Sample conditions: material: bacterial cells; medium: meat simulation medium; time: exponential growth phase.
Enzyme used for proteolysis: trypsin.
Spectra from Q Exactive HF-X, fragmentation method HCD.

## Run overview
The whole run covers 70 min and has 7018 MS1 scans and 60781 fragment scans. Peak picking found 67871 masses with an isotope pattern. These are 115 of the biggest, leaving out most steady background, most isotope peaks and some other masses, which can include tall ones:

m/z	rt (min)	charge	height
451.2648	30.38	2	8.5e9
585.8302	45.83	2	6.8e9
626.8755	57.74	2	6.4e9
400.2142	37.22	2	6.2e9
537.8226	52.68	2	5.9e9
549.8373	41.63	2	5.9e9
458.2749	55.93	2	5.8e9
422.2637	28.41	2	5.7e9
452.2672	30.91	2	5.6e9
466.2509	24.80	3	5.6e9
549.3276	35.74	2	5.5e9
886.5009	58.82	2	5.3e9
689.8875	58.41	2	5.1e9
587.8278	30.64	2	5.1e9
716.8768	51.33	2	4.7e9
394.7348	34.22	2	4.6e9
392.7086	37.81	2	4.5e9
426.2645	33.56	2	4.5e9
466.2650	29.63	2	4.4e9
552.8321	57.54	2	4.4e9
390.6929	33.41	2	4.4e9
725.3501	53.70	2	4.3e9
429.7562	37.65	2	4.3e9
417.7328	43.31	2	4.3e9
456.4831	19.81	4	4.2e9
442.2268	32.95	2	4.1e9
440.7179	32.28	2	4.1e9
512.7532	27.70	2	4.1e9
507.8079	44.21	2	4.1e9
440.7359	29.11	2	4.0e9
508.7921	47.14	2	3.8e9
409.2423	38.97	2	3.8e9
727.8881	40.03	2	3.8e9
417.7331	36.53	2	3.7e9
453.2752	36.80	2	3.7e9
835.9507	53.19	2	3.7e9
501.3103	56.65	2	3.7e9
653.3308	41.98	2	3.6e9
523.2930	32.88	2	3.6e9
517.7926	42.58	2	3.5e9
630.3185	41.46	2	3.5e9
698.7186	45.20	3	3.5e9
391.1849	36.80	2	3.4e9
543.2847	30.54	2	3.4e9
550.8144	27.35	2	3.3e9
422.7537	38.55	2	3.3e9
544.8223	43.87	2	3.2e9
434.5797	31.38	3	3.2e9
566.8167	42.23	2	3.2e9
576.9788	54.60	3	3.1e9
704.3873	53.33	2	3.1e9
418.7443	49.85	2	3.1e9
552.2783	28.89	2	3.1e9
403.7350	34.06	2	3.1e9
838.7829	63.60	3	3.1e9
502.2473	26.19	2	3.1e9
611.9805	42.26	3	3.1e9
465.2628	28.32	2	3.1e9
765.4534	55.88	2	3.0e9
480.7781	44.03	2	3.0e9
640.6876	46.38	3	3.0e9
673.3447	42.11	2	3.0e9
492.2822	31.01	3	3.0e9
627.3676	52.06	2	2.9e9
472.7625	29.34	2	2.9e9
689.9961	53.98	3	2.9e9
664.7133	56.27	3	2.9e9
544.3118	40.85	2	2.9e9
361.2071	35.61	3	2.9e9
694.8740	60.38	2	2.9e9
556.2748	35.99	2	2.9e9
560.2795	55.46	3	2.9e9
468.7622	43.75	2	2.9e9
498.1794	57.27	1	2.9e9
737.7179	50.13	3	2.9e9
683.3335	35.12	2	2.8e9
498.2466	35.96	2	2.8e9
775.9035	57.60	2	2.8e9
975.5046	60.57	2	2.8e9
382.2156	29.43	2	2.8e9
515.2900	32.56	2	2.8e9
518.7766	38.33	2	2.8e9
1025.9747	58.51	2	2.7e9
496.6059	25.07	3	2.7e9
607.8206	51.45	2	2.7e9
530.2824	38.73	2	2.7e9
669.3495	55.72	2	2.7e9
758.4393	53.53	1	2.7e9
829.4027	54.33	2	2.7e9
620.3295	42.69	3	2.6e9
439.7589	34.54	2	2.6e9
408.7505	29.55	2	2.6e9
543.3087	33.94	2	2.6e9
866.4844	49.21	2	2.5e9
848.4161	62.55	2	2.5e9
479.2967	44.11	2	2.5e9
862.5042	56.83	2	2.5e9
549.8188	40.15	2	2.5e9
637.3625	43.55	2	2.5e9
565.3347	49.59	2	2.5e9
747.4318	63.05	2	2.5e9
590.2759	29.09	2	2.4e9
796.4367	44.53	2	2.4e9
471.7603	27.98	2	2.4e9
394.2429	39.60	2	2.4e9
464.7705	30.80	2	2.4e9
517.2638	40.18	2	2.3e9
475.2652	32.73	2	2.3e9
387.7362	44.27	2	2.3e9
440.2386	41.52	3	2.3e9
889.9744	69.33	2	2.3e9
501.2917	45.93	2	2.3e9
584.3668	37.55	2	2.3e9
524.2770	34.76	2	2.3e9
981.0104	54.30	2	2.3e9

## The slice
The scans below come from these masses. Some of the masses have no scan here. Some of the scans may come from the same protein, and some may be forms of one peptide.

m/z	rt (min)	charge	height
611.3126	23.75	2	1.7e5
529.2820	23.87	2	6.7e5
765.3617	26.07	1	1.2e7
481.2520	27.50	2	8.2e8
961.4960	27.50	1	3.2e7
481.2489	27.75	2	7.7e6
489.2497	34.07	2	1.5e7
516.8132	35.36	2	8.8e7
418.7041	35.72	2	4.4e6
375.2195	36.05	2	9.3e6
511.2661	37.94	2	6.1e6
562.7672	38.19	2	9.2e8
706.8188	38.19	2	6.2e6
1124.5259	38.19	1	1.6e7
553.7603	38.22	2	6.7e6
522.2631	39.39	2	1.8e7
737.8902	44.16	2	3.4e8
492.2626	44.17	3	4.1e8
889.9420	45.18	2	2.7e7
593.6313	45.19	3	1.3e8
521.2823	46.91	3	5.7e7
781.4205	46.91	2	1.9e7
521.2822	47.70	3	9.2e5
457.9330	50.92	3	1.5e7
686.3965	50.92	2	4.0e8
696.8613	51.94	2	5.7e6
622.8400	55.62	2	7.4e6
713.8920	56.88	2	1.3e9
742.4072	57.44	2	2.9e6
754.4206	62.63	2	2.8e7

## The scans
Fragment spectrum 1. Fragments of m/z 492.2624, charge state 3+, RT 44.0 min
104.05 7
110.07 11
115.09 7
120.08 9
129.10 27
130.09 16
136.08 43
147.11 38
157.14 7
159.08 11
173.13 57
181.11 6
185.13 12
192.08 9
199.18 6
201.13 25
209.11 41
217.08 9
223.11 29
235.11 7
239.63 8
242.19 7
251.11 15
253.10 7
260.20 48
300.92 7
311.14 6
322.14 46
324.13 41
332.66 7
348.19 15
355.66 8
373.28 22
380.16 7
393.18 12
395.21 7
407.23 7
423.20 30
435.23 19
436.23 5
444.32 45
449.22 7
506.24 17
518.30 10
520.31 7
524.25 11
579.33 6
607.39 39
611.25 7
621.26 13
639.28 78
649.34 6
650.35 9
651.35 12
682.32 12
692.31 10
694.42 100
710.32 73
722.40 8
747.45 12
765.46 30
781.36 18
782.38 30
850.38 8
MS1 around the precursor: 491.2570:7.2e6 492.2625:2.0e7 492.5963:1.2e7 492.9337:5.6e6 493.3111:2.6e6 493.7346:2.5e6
Ions assigned: 147.11 is y1, 260.20 is y2, 373.28 is y3, 444.32 is y4, 607.39 is y5, 694.42 is y6, 765.46 is y7, 209.11 is b2, 324.13 is b3, 423.20 is b4, 524.25 is b5, 639.28 is b6, 710.32 is b7, 355.66 is b7++, 781.36 is b8, 129.10 is y1-H2O, 130.09 is y1-NH3, 242.19 is y2-H2O, 747.45 is y7-H2O, 506.24 is b5-H2O, 621.26 is b6-H2O, 311.14 is b6-H2O++, 692.31 is b7-H2O, 850.38 is b9-H2O, 181.11 is a2, 395.21 is a4, 682.32 is a7, 157.14 is internal-AI-CO, 159.08 is internal-AS, 173.13 is internal-VT-CO, 185.13 is internal-AI, 201.13 is internal-VT, 217.08 is internal-TD, 223.11 is internal-SY-CO, 235.11 is internal-YA, 251.11 is internal-SY, 253.10 is internal-HD, 322.14 is internal-ASY, 348.19 is internal-YAI, 393.18 is internal-AASY, 435.23 is internal-SYAI, 110.07 is immonium H, 136.08 is immonium Y
Likeliest peptide: AHDVTDAASYAILK (high)
Protein: Glucose-6-phosphate 1-dehydrogenase (zwf, A0AB35FZT4)

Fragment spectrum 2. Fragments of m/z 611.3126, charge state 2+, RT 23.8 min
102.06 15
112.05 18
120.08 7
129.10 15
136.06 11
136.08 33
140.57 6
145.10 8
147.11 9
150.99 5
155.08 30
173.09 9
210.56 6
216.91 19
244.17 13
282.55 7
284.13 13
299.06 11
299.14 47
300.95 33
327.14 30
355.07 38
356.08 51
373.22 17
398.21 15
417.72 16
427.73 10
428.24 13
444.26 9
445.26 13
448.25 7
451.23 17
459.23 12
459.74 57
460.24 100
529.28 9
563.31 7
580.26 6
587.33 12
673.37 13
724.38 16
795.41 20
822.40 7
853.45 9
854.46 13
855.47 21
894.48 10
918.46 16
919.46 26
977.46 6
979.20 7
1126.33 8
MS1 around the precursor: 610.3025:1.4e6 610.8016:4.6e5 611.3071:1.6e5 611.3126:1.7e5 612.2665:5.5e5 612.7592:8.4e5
Ions assigned: 147.11 is y1, 244.17 is y2, 587.33 is y5, 724.38 is y6, 795.41 is y7, 398.21 is y7++, 894.48 is y8, 529.28 is y9++, 327.14 is b2, 977.46 is b8, 129.10 is y1-H2O, 299.14 is a2, 136.08 is immonium Y
Likeliest peptide: YYVAHQTNPK as its M+1 isotope (high)
Protein: Amino acid ABC transporter substrate-binding protein (KII88_03195, A0AB35FXZ8)

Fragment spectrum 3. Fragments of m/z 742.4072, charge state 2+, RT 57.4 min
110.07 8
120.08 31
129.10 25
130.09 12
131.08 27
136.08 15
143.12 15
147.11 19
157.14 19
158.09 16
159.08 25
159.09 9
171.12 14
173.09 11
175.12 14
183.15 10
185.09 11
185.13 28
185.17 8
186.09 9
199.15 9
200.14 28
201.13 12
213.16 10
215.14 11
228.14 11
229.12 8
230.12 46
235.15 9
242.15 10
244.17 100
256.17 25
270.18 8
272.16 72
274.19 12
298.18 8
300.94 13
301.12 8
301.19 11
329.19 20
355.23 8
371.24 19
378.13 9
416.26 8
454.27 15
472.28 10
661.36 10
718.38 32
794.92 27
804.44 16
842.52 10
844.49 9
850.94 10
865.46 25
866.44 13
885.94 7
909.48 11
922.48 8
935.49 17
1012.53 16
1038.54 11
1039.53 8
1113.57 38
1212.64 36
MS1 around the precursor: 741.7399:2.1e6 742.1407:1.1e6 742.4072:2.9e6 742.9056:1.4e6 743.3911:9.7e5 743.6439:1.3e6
Ions assigned: 147.11 is y1, 661.36 is y7, 718.38 is y8, 865.46 is y9, 1012.53 is y10, 1113.57 is y11, 1212.64 is y12, 159.08 is b1, 272.16 is b2, 371.24 is b3, 472.28 is b4, 1038.54 is b10, 129.10 is y1-H2O, 130.09 is y1-NH3, 200.14 is y2-H2O, 201.13 is y2-NH3, 454.27 is b4-H2O, 131.08 is a1, 244.17 is a2, 157.14 is internal-LA-CO, 185.13 is internal-LA, 185.17 is internal-LV-CO, 213.16 is internal-LV, 229.12 is internal-DL, 120.08 is immonium F
Likeliest peptide: [+57.0215]-TLVTFFGGTGDLAK (fairly high)
Protein: Glucose-6-phosphate 1-dehydrogenase (zwf, A0AB35FZT4)

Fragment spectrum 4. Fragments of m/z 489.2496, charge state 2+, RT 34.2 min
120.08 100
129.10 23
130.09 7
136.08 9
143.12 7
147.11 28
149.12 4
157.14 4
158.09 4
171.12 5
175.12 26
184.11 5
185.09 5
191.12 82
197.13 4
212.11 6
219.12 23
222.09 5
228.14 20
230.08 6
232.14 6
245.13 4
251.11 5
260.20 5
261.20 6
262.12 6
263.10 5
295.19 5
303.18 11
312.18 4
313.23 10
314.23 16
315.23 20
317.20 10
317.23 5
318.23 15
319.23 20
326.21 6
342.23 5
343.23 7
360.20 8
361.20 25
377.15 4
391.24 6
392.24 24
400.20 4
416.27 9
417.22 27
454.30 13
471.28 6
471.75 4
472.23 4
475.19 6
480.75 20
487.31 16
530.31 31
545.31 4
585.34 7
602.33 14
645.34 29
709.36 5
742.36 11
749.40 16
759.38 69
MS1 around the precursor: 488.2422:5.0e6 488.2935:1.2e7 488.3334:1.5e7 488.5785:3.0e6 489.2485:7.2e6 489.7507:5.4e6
Ions assigned: 175.12 is y1, 232.14 is y2, 303.18 is y3, 417.22 is y4, 530.31 is y5, 645.34 is y6, 759.38 is y7, 219.12 is b2, 158.09 is y1-NH3, 400.20 is y4-NH3, 742.36 is y7-NH3, 191.12 is a2, 228.14 is internal-LN, 230.08 is internal-ND, 262.12 is internal-FN, 377.15 is internal-FND, 120.08 is immonium F
Likeliest peptide: AFNDLNAGR (high)
Protein: Amino acid ABC transporter substrate-binding protein (KII88_03195, A0AB35FXZ8)

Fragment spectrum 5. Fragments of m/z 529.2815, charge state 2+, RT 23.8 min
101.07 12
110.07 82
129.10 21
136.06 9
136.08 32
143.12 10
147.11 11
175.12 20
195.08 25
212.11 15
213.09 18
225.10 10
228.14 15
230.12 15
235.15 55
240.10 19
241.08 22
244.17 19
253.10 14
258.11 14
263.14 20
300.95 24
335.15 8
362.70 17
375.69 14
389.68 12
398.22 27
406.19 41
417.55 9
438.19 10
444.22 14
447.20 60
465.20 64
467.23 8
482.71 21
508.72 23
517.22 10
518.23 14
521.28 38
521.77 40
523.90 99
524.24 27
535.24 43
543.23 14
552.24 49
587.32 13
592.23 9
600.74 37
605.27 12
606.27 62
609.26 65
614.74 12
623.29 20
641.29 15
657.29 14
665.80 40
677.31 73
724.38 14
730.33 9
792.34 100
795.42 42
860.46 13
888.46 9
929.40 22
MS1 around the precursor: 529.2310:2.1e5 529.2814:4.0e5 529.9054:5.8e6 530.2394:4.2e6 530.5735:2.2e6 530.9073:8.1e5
Ions assigned: 147.11 is y1, 244.17 is y2, 587.32 is y5, 724.38 is y6, 362.70 is y6++, 795.42 is y7, 398.22 is y7++, 263.14 is b2, 129.10 is y1-H2O, 235.15 is a2, 101.07 is immonium Q, 110.07 is immonium H, 136.08 is immonium Y
Likeliest peptide: YVAHQTNPK (medium)
Protein: Amino acid ABC transporter substrate-binding protein (KII88_03195, A0AB35FXZ8), if the peptide is right

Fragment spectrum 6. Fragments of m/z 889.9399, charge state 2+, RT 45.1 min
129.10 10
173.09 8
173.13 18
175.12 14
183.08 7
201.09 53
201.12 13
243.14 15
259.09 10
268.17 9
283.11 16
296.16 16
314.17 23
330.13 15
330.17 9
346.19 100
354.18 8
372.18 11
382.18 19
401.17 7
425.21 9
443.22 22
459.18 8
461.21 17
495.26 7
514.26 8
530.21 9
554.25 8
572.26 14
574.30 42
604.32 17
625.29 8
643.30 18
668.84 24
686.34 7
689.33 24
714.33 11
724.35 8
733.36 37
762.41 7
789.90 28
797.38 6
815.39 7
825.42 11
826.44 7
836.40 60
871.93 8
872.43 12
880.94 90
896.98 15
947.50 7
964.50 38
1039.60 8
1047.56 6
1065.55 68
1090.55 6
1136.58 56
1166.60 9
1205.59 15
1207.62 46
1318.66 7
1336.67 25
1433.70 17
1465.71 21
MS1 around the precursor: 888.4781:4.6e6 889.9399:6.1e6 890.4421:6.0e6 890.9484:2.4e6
Ions assigned: 175.12 is y1, 346.19 is y3, 461.21 is y4, 574.30 is y5, 689.33 is y6, 836.40 is y7, 964.50 is y8, 1065.55 is y9, 1136.58 is y10, 1207.62 is y11, 604.32 is y11++, 1336.67 is y12, 668.84 is y12++, 1465.71 is y13, 733.36 is y13++, 789.90 is y14++, 825.42 is y15++, 201.09 is b2, 314.17 is b3, 443.22 is b4, 572.26 is b5, 643.30 is b6, 714.33 is b7, 815.39 is b8, 1090.55 is b10, 1205.59 is b11, 1318.66 is b12, 1433.70 is b13, 724.35 is y13-H2O++, 183.08 is b2-H2O, 296.16 is b3-H2O, 425.21 is b4-H2O, 554.25 is b5-H2O, 625.29 is b6-H2O, 797.38 is b8-H2O, 173.09 is a2, 686.34 is a7, 880.94 is prec-H2O++, 243.14 is internal-IE, 259.09 is internal-EE, 330.13 is internal-EEA, 372.18 is internal-IEE, 401.17 is internal-EEAA
Likeliest peptide: EAIEEAATKFDIDGNR (high)
Protein: Glucose-6-phosphate 1-dehydrogenase (zwf, A0AB35FZT4)

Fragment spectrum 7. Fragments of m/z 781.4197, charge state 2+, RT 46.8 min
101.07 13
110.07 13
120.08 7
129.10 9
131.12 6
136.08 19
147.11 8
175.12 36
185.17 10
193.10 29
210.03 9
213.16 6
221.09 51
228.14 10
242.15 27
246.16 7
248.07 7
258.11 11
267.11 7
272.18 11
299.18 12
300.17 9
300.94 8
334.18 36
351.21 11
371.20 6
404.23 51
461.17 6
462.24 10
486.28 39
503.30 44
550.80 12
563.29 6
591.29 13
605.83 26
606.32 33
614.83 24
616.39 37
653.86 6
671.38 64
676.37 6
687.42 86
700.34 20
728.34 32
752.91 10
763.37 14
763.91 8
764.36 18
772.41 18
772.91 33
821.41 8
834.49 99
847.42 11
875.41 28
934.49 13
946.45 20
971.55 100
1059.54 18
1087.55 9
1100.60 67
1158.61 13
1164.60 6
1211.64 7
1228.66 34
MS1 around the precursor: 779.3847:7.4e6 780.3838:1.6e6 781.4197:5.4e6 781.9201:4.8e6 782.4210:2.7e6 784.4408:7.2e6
Ions assigned: 175.12 is y1, 246.16 is y2, 404.23 is y4, 503.30 is y5, 616.39 is y6, 687.42 is y7, 834.49 is y8, 971.55 is y9, 486.28 is y9++, 1100.60 is y10, 550.80 is y10++, 1228.66 is y11, 614.83 is y11++, 671.38 is y12++, 752.91 is y13++, 221.09 is b2, 334.18 is b3, 462.24 is b4, 591.29 is b5, 728.34 is b6, 875.41 is b7, 946.45 is b8, 1059.54 is b9, 1158.61 is b10, 1211.64 is y11-NH3, 605.83 is y11-H2O++, 606.32 is y11-NH3++, 193.10 is a2, 563.29 is a5, 847.42 is a7, 772.41 is prec-H2O++, 772.91 is prec-NH3++, 185.17 is internal-IV-CO, 213.16 is internal-IV, 242.15 is internal-LQ, 258.11 is internal-QE, 267.11 is internal-EH, 371.20 is internal-LQE, 101.07 is immonium Q, 110.07 is immonium H, 120.08 is immonium F, 136.08 is immonium Y
Likeliest peptide: GYLQEHFAIVGTAR (high)
Protein: Glucose-6-phosphate 1-dehydrogenase (zwf, A0AB35FZT4)

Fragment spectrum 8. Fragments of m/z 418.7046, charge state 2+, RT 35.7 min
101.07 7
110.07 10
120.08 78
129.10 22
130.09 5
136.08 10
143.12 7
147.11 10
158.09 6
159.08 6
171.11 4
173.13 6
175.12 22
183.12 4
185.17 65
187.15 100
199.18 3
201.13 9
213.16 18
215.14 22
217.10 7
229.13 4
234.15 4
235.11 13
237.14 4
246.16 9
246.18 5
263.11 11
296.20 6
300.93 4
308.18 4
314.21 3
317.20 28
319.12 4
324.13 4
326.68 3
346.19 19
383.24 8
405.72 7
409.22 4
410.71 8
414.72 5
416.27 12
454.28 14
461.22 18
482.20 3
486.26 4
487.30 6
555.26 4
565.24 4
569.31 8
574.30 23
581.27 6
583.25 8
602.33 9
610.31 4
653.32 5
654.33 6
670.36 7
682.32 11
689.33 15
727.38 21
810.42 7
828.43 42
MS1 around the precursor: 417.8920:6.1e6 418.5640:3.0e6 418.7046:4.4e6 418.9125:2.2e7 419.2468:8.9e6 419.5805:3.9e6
Against scan 6, the neutral mass is about 942.47 Da lighter. Shared peaks include that scan's y1, y3, y4, y5 and y6.
Ions assigned: 175.12 is y1, 346.19 is y3, 461.22 is y4, 574.30 is y5, 689.33 is y6, 263.11 is b2, 158.09 is y1-NH3, 235.11 is a2, 120.08 is immonium F
Likeliest peptide: FDIDGNR (high)
Protein: Glucose-6-phosphate 1-dehydrogenase (zwf, A0AB35FZT4)
Another precursor seems to contribute: FKQTFDAVAAR (3+, m/z 418.56): 246.16 is y2, 317.20 is y3, 416.27 is y4, 487.30 is y5, 602.33 is y6

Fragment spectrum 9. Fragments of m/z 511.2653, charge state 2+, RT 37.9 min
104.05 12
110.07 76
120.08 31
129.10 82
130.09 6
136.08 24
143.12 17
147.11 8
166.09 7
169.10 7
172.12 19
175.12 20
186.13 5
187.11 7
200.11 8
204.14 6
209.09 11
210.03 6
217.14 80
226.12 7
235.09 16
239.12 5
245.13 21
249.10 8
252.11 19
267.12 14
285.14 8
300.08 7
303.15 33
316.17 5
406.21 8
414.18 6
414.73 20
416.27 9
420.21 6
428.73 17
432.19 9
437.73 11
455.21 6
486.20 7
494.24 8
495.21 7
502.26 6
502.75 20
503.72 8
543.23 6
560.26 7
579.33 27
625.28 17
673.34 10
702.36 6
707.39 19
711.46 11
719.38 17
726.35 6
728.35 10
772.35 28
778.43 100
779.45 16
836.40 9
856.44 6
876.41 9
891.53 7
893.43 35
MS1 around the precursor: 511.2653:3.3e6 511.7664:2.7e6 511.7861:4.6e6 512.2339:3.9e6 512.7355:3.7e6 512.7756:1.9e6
Ions assigned: 166.09 is y1, 303.15 is y2, 432.19 is y3, 560.26 is y4, 673.34 is y5, 836.40 is y6, 893.43 is y7, 186.13 is b2, 719.38 is b6, 856.44 is b7, 428.73 is b7++, 285.14 is y2-H2O, 414.18 is y3-H2O, 543.23 is y4-NH3, 876.41 is y7-NH3, 169.10 is b2-NH3, 420.21 is b7-NH3++, 502.26 is prec-H2O++, 502.75 is prec-NH3++, 110.07 is immonium H, 120.08 is immonium F, 136.08 is immonium Y
Likeliest peptide: KGYLQEHF (high)
Protein: Glucose-6-phosphate 1-dehydrogenase (zwf, A0AB35FZT4)

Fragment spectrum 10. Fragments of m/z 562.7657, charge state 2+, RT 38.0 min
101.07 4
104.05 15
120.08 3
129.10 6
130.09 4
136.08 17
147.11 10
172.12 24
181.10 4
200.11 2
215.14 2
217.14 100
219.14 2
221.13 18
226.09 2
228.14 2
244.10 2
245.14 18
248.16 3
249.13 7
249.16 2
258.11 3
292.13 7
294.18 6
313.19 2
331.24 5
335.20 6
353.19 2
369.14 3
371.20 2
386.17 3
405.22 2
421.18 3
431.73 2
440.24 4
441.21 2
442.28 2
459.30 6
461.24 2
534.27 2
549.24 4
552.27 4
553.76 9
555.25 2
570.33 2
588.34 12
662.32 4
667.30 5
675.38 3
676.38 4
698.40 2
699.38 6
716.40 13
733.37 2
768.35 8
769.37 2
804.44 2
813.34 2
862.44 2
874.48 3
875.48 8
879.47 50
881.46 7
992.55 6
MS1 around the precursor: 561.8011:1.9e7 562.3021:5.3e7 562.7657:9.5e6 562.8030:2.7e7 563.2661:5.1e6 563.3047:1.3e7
Ions assigned: 147.11 is y1, 294.18 is y2, 552.27 is y4, 667.30 is y5, 768.35 is y6, 244.10 is b2, 129.10 is y1-H2O, 130.09 is y1-NH3, 405.22 is y3-H2O, 534.27 is y4-H2O, 226.09 is b2-H2O, 441.21 is b4-NH3, 555.25 is b5-H2O, 813.34 is b7-H2O, 101.07 is a1, 553.76 is prec-H2O++, 120.08 is immonium F
Likeliest peptide: QDLTDEEFK (fairly high)
Protein: Glucose-6-phosphate 1-dehydrogenase (zwf, A0AB35FZT4)

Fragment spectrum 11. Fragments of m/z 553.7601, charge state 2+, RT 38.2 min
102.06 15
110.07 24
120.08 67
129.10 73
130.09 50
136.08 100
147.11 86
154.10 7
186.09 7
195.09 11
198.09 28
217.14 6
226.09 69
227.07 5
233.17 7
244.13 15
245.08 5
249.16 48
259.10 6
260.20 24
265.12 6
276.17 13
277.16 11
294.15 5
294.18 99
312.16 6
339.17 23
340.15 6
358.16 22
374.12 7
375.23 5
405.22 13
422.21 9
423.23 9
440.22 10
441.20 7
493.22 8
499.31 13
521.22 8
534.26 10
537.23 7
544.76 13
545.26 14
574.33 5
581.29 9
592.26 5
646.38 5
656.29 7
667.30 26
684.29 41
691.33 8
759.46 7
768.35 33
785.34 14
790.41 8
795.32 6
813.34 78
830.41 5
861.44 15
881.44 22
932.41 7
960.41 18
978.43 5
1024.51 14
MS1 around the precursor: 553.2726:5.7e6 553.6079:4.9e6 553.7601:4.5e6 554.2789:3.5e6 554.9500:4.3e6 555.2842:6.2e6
Compared with scan 10, this peptide measures about 18.01 Da lighter. Shared peaks include that scan's y1, y2, y5 and y6. Shifted by that mass: scan 10's b2 to 226.09.
Ions assigned: 147.11 is y1, 294.18 is y2, 423.23 is y3, 667.30 is y5, 768.35 is y6, 881.44 is y7, 226.09 is b2, 339.17 is b3, 440.22 is b4, 684.29 is b6, 813.34 is b7, 960.41 is b8, 129.10 is y1-H2O, 130.09 is y1-NH3, 276.17 is y2-H2O, 277.16 is y2-NH3, 405.22 is y3-H2O, 534.26 is y4-H2O, 422.21 is b4-H2O, 537.23 is b5-H2O, 795.32 is b7-H2O, 198.09 is a2, 656.29 is a6, 785.34 is a7, 932.41 is a8, 544.76 is prec-H2O++, 227.07 is internal-DE-H2O, 245.08 is internal-DE, 259.10 is internal-EE, 294.15 is internal-D[-18.0106]LT-H2O, 312.16 is internal-D[-18.0106]LT, 374.12 is internal-DEE, 102.06 is immonium E, 120.08 is immonium F, 545.26 is prec-H2O++ iso1
Likeliest peptide: QD[-18.0106]LTDEEFK (fairly high)
Protein: Glucose-6-phosphate 1-dehydrogenase (zwf, A0AB35FZT4)

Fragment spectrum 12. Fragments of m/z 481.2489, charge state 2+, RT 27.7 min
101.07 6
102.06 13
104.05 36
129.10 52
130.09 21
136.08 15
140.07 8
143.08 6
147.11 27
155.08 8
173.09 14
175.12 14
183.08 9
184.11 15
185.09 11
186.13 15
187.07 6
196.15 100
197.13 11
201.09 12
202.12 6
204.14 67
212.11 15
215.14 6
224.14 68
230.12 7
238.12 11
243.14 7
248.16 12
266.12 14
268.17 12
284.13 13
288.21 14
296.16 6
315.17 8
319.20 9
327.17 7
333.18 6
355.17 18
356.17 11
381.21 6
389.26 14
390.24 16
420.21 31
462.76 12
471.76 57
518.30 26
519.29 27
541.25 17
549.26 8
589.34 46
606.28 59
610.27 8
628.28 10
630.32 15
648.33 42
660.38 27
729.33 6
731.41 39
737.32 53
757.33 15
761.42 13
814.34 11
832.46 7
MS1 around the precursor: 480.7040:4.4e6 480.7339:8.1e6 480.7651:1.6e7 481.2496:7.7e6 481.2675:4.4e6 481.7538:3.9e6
Relative to scan 6, this peptide measures about 817.38 Da lighter. Shared peaks include scan 6's b2. Shifted by that mass: that scan's y8 to 147.11 (y1 here), y9 to 248.16 (y2 here), y10 to 319.20 (y3 here), y11 to 390.24 (y4 here), y12 to 519.29 (y5 here).
Ions assigned: 147.11 is y1, 248.16 is y2, 319.20 is y3, 390.24 is y4, 519.29 is y5, 648.33 is y6, 761.42 is y7, 381.21 is y7++, 832.46 is y8, 201.09 is b2, 129.10 is y1-H2O, 130.09 is y1-NH3, 630.32 is y6-H2O, 183.08 is b2-H2O, 296.16 is b3-H2O, 102.06 is a1, 173.09 is a2
Likeliest peptide: EAIEEAATK (fairly high)
Protein: Glucose-6-phosphate 1-dehydrogenase (zwf, A0AB35FZT4)
Another precursor seems to contribute: QTAAAETLR (2+, m/z 480.77): 175.12 is y1, 230.12 is b2, 288.21 is y2, 389.26 is y3, 518.30 is y4, 589.34 is y5, 660.38 is y6, 731.41 is y7

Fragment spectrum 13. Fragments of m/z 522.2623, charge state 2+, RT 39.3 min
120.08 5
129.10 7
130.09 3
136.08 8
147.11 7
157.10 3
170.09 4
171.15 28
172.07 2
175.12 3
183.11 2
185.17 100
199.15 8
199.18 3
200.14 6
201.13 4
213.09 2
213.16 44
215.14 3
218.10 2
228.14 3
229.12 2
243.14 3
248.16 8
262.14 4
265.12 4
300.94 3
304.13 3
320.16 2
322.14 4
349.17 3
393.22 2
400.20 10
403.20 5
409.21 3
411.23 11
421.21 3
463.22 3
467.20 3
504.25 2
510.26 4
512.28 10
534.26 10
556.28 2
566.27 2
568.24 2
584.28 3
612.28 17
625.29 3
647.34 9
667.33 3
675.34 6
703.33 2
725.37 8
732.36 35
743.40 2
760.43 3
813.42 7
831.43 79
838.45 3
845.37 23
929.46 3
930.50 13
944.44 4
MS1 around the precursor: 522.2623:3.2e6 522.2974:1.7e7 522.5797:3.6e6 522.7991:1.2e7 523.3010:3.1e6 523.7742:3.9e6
Ions assigned: 147.11 is y1, 262.14 is y2, 409.21 is y3, 510.26 is y4, 625.29 is y5, 845.37 is y7, 944.44 is y8, 199.15 is b2, 534.26 is b5, 129.10 is y1-H2O, 130.09 is y1-NH3, 171.15 is a2, 120.08 is immonium F, 136.08 is immonium Y
Likeliest peptide: VVGYDTFDK (high)
Protein: Amino acid ABC transporter substrate-binding protein (KII88_03195, A0AB35FXZ8)

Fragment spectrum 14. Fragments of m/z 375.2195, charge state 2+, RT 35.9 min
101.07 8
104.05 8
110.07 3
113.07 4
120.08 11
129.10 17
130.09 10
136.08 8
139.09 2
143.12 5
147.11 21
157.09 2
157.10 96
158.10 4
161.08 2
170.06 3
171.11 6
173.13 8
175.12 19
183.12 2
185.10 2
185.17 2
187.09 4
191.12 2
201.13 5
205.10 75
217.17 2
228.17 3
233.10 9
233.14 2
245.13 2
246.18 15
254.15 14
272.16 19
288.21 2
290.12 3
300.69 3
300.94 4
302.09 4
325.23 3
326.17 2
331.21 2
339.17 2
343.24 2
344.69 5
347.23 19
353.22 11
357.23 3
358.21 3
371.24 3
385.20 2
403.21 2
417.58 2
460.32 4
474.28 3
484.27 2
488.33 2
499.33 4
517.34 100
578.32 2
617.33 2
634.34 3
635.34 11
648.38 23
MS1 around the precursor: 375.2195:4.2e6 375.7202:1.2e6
Ions assigned: 147.11 is y1, 246.18 is y2, 347.23 is y3, 460.32 is y4, 517.34 is y5, 648.38 is y6, 233.10 is b2, 290.12 is b3, 403.21 is b4, 129.10 is y1-H2O, 130.09 is y1-NH3, 228.17 is y2-H2O, 499.33 is y5-H2O, 385.20 is b4-H2O, 205.10 is a2, 143.12 is internal-GI-CO, 171.11 is internal-GI, 173.13 is internal-TV-CO, 183.12 is internal-TV-H2O, 201.13 is internal-TV, 254.15 is internal-GIT-H2O, 272.16 is internal-GIT, 371.24 is internal-GITV, 104.05 is immonium M
Likeliest peptide: TMGITVK (high)
Protein: Amino acid ABC transporter substrate-binding protein (KII88_03195, A0AB35FXZ8)

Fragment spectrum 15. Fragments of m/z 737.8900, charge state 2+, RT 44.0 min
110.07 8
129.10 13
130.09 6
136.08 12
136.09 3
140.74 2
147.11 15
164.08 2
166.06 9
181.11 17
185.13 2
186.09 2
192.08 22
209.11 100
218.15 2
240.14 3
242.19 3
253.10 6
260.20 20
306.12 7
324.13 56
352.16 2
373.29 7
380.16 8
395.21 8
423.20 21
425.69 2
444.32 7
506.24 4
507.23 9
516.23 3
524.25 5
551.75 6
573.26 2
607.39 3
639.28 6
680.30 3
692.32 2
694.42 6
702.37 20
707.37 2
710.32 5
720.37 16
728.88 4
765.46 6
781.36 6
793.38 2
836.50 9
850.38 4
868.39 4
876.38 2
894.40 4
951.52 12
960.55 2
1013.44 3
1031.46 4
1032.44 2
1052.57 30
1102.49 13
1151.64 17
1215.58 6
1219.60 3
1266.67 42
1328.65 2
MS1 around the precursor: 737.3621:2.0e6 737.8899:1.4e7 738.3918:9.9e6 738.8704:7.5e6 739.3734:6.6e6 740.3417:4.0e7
Same neutral mass as scan 1, at another charge and at about the same time. The peaks in common include that scan's b8, y1, y2, y3, y4, y5, y6 and y7.
Ions assigned: 147.11 is y1, 260.20 is y2, 373.29 is y3, 444.32 is y4, 607.39 is y5, 694.42 is y6, 765.46 is y7, 836.50 is y8, 951.52 is y9, 1052.57 is y10, 1151.64 is y11, 1266.67 is y12, 702.37 is y13++, 209.11 is b2, 324.13 is b3, 423.20 is b4, 524.25 is b5, 639.28 is b6, 710.32 is b7, 781.36 is b8, 868.39 is b9, 1031.46 is b10, 516.23 is b10++, 1102.49 is b11, 551.75 is b11++, 1215.58 is b12, 129.10 is y1-H2O, 130.09 is y1-NH3, 242.19 is y2-H2O, 306.12 is b3-H2O, 506.24 is b5-H2O, 850.38 is b9-H2O, 425.69 is b9-H2O++, 1013.44 is b10-H2O, 507.23 is b10-H2O++, 181.11 is a2, 395.21 is a4, 728.88 is prec-H2O++, 185.13 is internal-AI, 253.10 is internal-HD, 352.16 is internal-HDV, 110.07 is immonium H, 136.08 is immonium Y
Likeliest peptide: AHDVTDAASYAILK (high)
Protein: Glucose-6-phosphate 1-dehydrogenase (zwf, A0AB35FZT4)

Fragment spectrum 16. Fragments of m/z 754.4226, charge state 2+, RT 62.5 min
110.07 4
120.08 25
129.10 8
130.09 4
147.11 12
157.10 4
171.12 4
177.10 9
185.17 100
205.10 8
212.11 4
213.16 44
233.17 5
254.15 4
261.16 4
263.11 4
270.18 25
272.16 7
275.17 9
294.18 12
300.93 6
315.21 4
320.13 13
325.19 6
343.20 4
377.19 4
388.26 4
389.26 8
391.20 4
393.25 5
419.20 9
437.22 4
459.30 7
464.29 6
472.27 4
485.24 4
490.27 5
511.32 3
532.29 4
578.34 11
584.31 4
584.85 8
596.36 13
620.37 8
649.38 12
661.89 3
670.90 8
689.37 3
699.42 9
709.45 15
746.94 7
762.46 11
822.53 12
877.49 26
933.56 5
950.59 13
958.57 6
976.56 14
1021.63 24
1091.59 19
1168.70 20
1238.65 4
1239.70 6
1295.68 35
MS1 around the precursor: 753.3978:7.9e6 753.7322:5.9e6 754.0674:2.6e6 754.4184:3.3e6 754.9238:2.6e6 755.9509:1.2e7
Ions assigned: 147.11 is y1, 294.18 is y2, 393.25 is y3, 464.29 is y4, 578.34 is y5, 649.38 is y6, 762.46 is y7, 877.49 is y8, 976.56 is y9, 1091.59 is y10, 1238.65 is y11, 1295.68 is y12, 213.16 is b2, 270.18 is b3, 532.29 is b5, 129.10 is y1-H2O, 130.09 is y1-NH3, 689.37 is y13-NH3++, 185.17 is a2, 157.10 is internal-VG, 171.12 is internal-AV, 177.10 is internal-GF-CO, 205.10 is internal-GF, 263.11 is internal-FD, 320.13 is internal-GFD, 419.20 is internal-VGFD, 120.08 is immonium F
Likeliest peptide: IVGFDVDLANAVFK (high)
Protein: Amino acid ABC transporter substrate-binding protein (KII88_03195, A0AB35FXZ8)

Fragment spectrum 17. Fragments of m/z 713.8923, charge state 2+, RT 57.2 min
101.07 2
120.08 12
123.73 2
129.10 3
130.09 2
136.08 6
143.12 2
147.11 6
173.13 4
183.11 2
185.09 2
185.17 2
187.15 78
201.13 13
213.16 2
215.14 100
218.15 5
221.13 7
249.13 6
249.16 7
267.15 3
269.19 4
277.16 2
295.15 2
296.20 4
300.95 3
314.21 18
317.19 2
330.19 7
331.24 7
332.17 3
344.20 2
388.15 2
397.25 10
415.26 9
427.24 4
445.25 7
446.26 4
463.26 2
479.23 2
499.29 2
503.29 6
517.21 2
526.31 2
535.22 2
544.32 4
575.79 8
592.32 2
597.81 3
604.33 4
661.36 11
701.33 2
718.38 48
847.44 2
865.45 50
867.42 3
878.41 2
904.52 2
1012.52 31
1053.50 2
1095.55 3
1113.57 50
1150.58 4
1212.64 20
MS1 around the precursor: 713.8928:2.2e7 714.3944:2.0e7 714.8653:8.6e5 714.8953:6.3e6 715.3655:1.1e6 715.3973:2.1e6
Compared with scan 3, the neutral mass is about 57.03 Da lighter. Recurring here: that scan's y1, y7, y8, y9, y10, y11 and y12. Shifted by that mass: that scan's b3 to 314.21, b4 to 415.26.
Ions assigned: 147.11 is y1, 218.15 is y2, 331.24 is y3, 446.26 is y4, 503.29 is y5, 604.33 is y6, 661.36 is y7, 718.38 is y8, 865.45 is y9, 1012.52 is y10, 1113.57 is y11, 1212.64 is y12, 215.14 is b2, 314.21 is b3, 415.26 is b4, 129.10 is y1-H2O, 130.09 is y1-NH3, 201.13 is y2-NH3, 847.44 is y9-H2O, 1095.55 is y11-H2O, 597.81 is y12-H2O++, 296.20 is b3-H2O, 397.25 is b4-H2O, 544.32 is b5-H2O, 187.15 is a2, 185.17 is internal-LV-CO, 213.16 is internal-LV, 221.13 is internal-TF-CO, 249.13 is internal-TF, 267.15 is internal-FF-CO, 295.15 is internal-FF, 120.08 is immonium F
Likeliest peptide: TLVTFFGGTGDLAK (high)
Protein: Glucose-6-phosphate 1-dehydrogenase (zwf, A0AB35FZT4)

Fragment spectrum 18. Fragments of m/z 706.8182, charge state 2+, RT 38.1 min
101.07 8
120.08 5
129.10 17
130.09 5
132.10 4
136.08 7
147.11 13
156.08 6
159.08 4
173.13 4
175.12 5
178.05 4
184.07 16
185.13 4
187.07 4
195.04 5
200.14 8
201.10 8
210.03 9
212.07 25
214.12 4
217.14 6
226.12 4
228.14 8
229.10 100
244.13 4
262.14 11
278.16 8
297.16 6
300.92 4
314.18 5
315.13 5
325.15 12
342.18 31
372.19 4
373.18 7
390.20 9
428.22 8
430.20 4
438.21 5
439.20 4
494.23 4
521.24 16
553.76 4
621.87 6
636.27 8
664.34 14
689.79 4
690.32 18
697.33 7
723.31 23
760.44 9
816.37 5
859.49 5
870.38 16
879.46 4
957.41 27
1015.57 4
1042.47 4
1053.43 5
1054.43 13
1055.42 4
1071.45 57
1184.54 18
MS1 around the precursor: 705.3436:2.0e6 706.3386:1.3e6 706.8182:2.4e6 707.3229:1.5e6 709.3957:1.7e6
Ions assigned: 147.11 is y1, 262.14 is y2, 390.20 is y3, 521.24 is y4, 636.27 is y5, 723.31 is y6, 870.38 is y7, 957.41 is y8, 1071.45 is y9, 1184.54 is y10, 229.10 is b2, 342.18 is b3, 129.10 is y1-H2O, 130.09 is y1-NH3, 244.13 is y2-H2O, 372.19 is y3-H2O, 373.18 is y3-NH3, 1053.43 is y9-H2O, 1054.43 is y9-NH3, 212.07 is b2-NH3, 325.15 is b3-NH3, 439.20 is b4-NH3, 201.10 is a2, 314.18 is a3, 200.14 is internal-NI-CO, 228.14 is internal-NI, 101.07 is immonium Q, 120.08 is immonium F
Likeliest peptide: NNINSFSDMQDK (high)
Protein: Amino acid ABC transporter substrate-binding protein (KII88_03195, A0AB35FXZ8)

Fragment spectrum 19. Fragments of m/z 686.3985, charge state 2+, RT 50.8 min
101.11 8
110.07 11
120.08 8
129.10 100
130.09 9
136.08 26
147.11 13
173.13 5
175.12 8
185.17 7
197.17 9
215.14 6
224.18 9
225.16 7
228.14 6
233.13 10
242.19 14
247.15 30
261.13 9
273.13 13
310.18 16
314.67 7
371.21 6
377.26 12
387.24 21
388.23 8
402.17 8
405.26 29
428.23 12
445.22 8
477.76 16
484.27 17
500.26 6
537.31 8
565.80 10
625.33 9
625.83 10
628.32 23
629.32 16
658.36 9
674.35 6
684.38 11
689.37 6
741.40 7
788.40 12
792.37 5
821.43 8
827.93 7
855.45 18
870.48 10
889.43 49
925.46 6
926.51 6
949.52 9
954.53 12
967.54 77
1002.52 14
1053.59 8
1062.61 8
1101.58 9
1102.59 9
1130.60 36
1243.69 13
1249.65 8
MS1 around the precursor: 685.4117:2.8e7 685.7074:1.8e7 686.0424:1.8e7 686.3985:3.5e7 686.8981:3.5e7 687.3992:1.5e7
Ions assigned: 147.11 is y1, 310.18 is y2, 537.31 is y4, 684.38 is y5, 870.48 is y7, 967.54 is y8, 484.27 is y8++, 1130.60 is y9, 565.80 is y9++, 1243.69 is y10, 242.19 is b2, 405.26 is b3, 949.52 is b8, 1062.61 is b9, 129.10 is y1-H2O, 130.09 is y1-NH3, 224.18 is b2-H2O, 225.16 is b2-NH3, 387.24 is b3-H2O, 101.11 is a1, 377.26 is a3, 228.14 is internal-NL, 233.13 is internal-YP-CO, 247.15 is internal-VF, 261.13 is internal-YP, 658.36 is internal-PSVFNL, 120.08 is immonium F, 136.08 is immonium Y
Likeliest peptide: KLYPSVFNLYK (high)
Protein: Glucose-6-phosphate 1-dehydrogenase (zwf, A0AB35FZT4)
Another precursor seems to contribute: RASANQINVVLPYYGYAR (3+, m/z 685.71): 175.12 is y1, 500.26 is b5, 628.32 is b6, 741.40 is b7, 792.37 is y6, 855.45 is b8, 889.43 is y7, 954.53 is b9, 1002.52 is y8, 1053.59 is b10, 1101.58 is y9

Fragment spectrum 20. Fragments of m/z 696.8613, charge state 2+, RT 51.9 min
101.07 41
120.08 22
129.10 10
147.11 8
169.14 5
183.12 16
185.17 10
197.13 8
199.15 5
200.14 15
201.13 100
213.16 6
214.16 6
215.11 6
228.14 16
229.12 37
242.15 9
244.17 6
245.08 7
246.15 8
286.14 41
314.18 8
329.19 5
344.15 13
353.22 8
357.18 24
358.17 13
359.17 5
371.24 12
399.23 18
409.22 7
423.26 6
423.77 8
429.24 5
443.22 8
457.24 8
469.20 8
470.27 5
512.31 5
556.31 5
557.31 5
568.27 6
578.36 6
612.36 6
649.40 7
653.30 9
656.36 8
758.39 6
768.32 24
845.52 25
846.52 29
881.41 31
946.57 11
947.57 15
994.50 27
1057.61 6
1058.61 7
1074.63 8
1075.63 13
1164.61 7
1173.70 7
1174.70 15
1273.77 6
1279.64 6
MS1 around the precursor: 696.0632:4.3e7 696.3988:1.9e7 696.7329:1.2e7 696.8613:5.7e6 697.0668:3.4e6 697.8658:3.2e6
Ions assigned: 409.22 is y3, 653.30 is y5, 768.32 is y6, 881.41 is y7, 994.50 is y8, 1164.61 is y10, 1279.64 is y11, 229.12 is b2, 286.14 is b3, 399.23 is b4, 512.31 is b5, 201.13 is a2, 371.24 is a4
Likeliest peptide: IDGLLIDEDYAR (high)
Protein: Amino acid ABC transporter substrate-binding protein (KII88_03195, A0AB35FXZ8)
Another precursor seems to contribute: DLQLEDVVVQTPVATTTKK (3+, m/z 695.73): 147.11 is y1, 357.18 is b3, 470.27 is b4, 578.36 is y5, 649.40 is y6, 845.52 is y8, 946.57 is y9, 1074.63 is y10, 1173.70 is y11

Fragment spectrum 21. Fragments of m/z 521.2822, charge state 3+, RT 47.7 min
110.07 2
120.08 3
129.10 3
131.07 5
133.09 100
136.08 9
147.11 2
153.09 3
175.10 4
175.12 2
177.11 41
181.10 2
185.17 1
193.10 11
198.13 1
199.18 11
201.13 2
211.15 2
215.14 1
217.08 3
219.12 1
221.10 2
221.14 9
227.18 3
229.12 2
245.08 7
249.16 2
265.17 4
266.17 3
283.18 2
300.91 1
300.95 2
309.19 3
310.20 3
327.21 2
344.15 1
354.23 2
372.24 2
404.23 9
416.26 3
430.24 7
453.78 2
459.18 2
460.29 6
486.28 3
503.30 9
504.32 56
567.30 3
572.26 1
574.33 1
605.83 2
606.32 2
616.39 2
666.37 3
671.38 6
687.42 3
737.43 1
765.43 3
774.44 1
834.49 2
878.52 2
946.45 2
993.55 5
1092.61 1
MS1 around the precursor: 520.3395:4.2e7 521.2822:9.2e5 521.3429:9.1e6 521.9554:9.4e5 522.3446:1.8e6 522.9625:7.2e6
Same neutral mass as scan 7, at another charge. Shared peaks include scan 7's y1, y4, y5, y6, y7, y8, y9++ and y12++.
Ions assigned: 175.12 is y1, 404.23 is y4, 503.30 is y5, 616.39 is y6, 687.42 is y7, 834.49 is y8, 486.28 is y9++, 671.38 is y12++, 221.10 is b2, 946.45 is b8, 605.83 is y11-H2O++, 606.32 is y11-NH3++, 193.10 is a2, 110.07 is immonium H, 120.08 is immonium F, 136.08 is immonium Y
Likeliest peptide: GYLQEHFAIVGTAR (high)
Protein: Glucose-6-phosphate 1-dehydrogenase (zwf, A0AB35FZT4)
Another precursor seems to contribute: IIDEVDLVVHPGEK (3+, m/z 521.63): 147.11 is y1, 227.18 is b2, 430.24 is y4, 567.30 is y5, 666.37 is y6, 765.43 is y7, 878.52 is y8, 993.55 is y9, 1092.61 is y10

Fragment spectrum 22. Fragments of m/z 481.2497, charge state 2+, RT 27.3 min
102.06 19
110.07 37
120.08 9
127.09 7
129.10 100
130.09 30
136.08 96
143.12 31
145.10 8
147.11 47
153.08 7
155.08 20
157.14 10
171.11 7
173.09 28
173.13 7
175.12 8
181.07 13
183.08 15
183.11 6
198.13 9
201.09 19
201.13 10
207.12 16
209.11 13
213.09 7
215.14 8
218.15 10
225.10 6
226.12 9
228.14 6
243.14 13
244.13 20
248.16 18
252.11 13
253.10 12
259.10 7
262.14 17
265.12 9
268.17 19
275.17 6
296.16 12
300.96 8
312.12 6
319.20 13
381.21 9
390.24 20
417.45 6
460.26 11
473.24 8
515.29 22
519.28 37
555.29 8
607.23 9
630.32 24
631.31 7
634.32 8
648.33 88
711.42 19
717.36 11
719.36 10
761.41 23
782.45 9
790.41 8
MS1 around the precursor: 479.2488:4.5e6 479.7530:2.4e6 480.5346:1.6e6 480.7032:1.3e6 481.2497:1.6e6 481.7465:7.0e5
The same precursor as scan 12 and at about the same time. The peaks in common include scan 12's y1, y2, y3, y4, y5, y6, y7 and y7++.
Ions assigned: 147.11 is y1, 248.16 is y2, 319.20 is y3, 390.24 is y4, 519.28 is y5, 648.33 is y6, 761.41 is y7, 381.21 is y7++, 201.09 is b2, 129.10 is y1-H2O, 130.09 is y1-NH3, 630.32 is y6-H2O, 183.08 is b2-H2O, 296.16 is b3-H2O, 102.06 is a1, 173.09 is a2, 226.12 is internal-AAT-H2O, 244.13 is internal-AAT
Likeliest peptide: EAIEEAATK (high)
Protein: Glucose-6-phosphate 1-dehydrogenase (zwf, A0AB35FZT4)

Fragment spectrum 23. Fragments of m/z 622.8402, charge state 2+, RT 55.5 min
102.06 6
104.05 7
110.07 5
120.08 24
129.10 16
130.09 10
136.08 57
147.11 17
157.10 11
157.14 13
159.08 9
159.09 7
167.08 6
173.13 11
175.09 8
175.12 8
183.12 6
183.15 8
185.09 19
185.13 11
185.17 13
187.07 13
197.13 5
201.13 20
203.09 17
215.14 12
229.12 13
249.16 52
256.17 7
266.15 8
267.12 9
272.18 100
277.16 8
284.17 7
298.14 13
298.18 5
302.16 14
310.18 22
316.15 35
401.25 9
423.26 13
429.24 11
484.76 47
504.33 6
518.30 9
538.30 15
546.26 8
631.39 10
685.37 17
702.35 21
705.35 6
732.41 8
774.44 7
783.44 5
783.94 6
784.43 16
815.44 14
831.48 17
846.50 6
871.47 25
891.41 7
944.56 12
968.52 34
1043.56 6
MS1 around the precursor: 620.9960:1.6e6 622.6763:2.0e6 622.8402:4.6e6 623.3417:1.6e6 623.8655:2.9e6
Ions assigned: 147.11 is y1, 310.18 is y2, 423.26 is y3, 538.30 is y4, 685.37 is y5, 784.43 is y6, 871.47 is y7, 968.52 is y8, 484.76 is y8++, 277.16 is b2, 129.10 is y1-H2O, 130.09 is y1-NH3, 249.16 is a2, 266.15 is internal-PSV-H2O, 284.17 is internal-PSV, 546.26 is internal-PSVFN[+0.9840], 120.08 is immonium F, 136.08 is immonium Y
Likeliest peptide: LYPSVFN[+0.9840]LYK (high)
Protein: Glucose-6-phosphate 1-dehydrogenase (zwf, A0AB35FZT4)

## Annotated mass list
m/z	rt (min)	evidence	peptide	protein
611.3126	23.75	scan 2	YYVAHQTNPK as its M+1 isotope	Amino acid ABC transporter substrate-binding protein (A0AB35FXZ8)
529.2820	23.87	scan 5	YVAHQTNPK (uncertain)	Amino acid ABC transporter substrate-binding protein (A0AB35FXZ8), if the peptide is right
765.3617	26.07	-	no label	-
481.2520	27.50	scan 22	EAIEEAATK	zwf
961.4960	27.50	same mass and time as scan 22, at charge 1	EAIEEAATK	zwf
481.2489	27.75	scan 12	EAIEEAATK	zwf
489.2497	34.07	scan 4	AFNDLNAGR	Amino acid ABC transporter substrate-binding protein (A0AB35FXZ8)
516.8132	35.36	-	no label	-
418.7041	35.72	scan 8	FDIDGNR	zwf
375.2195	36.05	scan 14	TMGITVK	Amino acid ABC transporter substrate-binding protein (A0AB35FXZ8)
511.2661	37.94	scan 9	KGYLQEHF	zwf
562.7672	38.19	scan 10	QDLTDEEFK	zwf
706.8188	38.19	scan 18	NNINSFSDMQDK	Amino acid ABC transporter substrate-binding protein (A0AB35FXZ8)
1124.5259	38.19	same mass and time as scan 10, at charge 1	QDLTDEEFK	zwf
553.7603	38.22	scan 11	QD[-18.0106]LTDEEFK	zwf
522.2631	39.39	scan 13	VVGYDTFDK	Amino acid ABC transporter substrate-binding protein (A0AB35FXZ8)
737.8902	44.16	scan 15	AHDVTDAASYAILK	zwf
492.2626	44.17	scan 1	AHDVTDAASYAILK	zwf
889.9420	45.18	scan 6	EAIEEAATKFDIDGNR	zwf
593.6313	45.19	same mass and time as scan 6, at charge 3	EAIEEAATKFDIDGNR	zwf
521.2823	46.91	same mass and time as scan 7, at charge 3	GYLQEHFAIVGTAR	zwf
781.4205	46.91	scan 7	GYLQEHFAIVGTAR	zwf
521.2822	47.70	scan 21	GYLQEHFAIVGTAR	zwf
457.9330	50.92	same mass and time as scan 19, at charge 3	KLYPSVFNLYK	zwf
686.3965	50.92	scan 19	KLYPSVFNLYK	zwf
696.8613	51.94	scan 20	IDGLLIDEDYAR	Amino acid ABC transporter substrate-binding protein (A0AB35FXZ8)
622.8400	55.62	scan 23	LYPSVFN[+0.9840]LYK	zwf
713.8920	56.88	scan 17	TLVTFFGGTGDLAK	zwf
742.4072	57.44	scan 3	[+57.0215]-TLVTFFGGTGDLAK	zwf
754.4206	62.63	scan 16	IVGFDVDLANAVFK	Amino acid ABC transporter substrate-binding protein (A0AB35FXZ8)

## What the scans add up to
- Scans 1, 3, 6, 7, 8, 9, 10, 11, 12, 15, 17, 19, 21, 22 and 23: 10 peptides of Glucose-6-phosphate 1-dehydrogenase (zwf, A0AB35FZT4). These scans cover residues 7-20, 22-56 and 84-113 of its 486 residues.
- Scans 2, 4, 13, 14, 16, 18 and 20: 7 peptides of Amino acid ABC transporter substrate-binding protein (KII88_03195, A0AB35FXZ8). These scans cover residues 78-98, 152-163 and 193-232 of its 284 residues. Scan 5 may belong here too.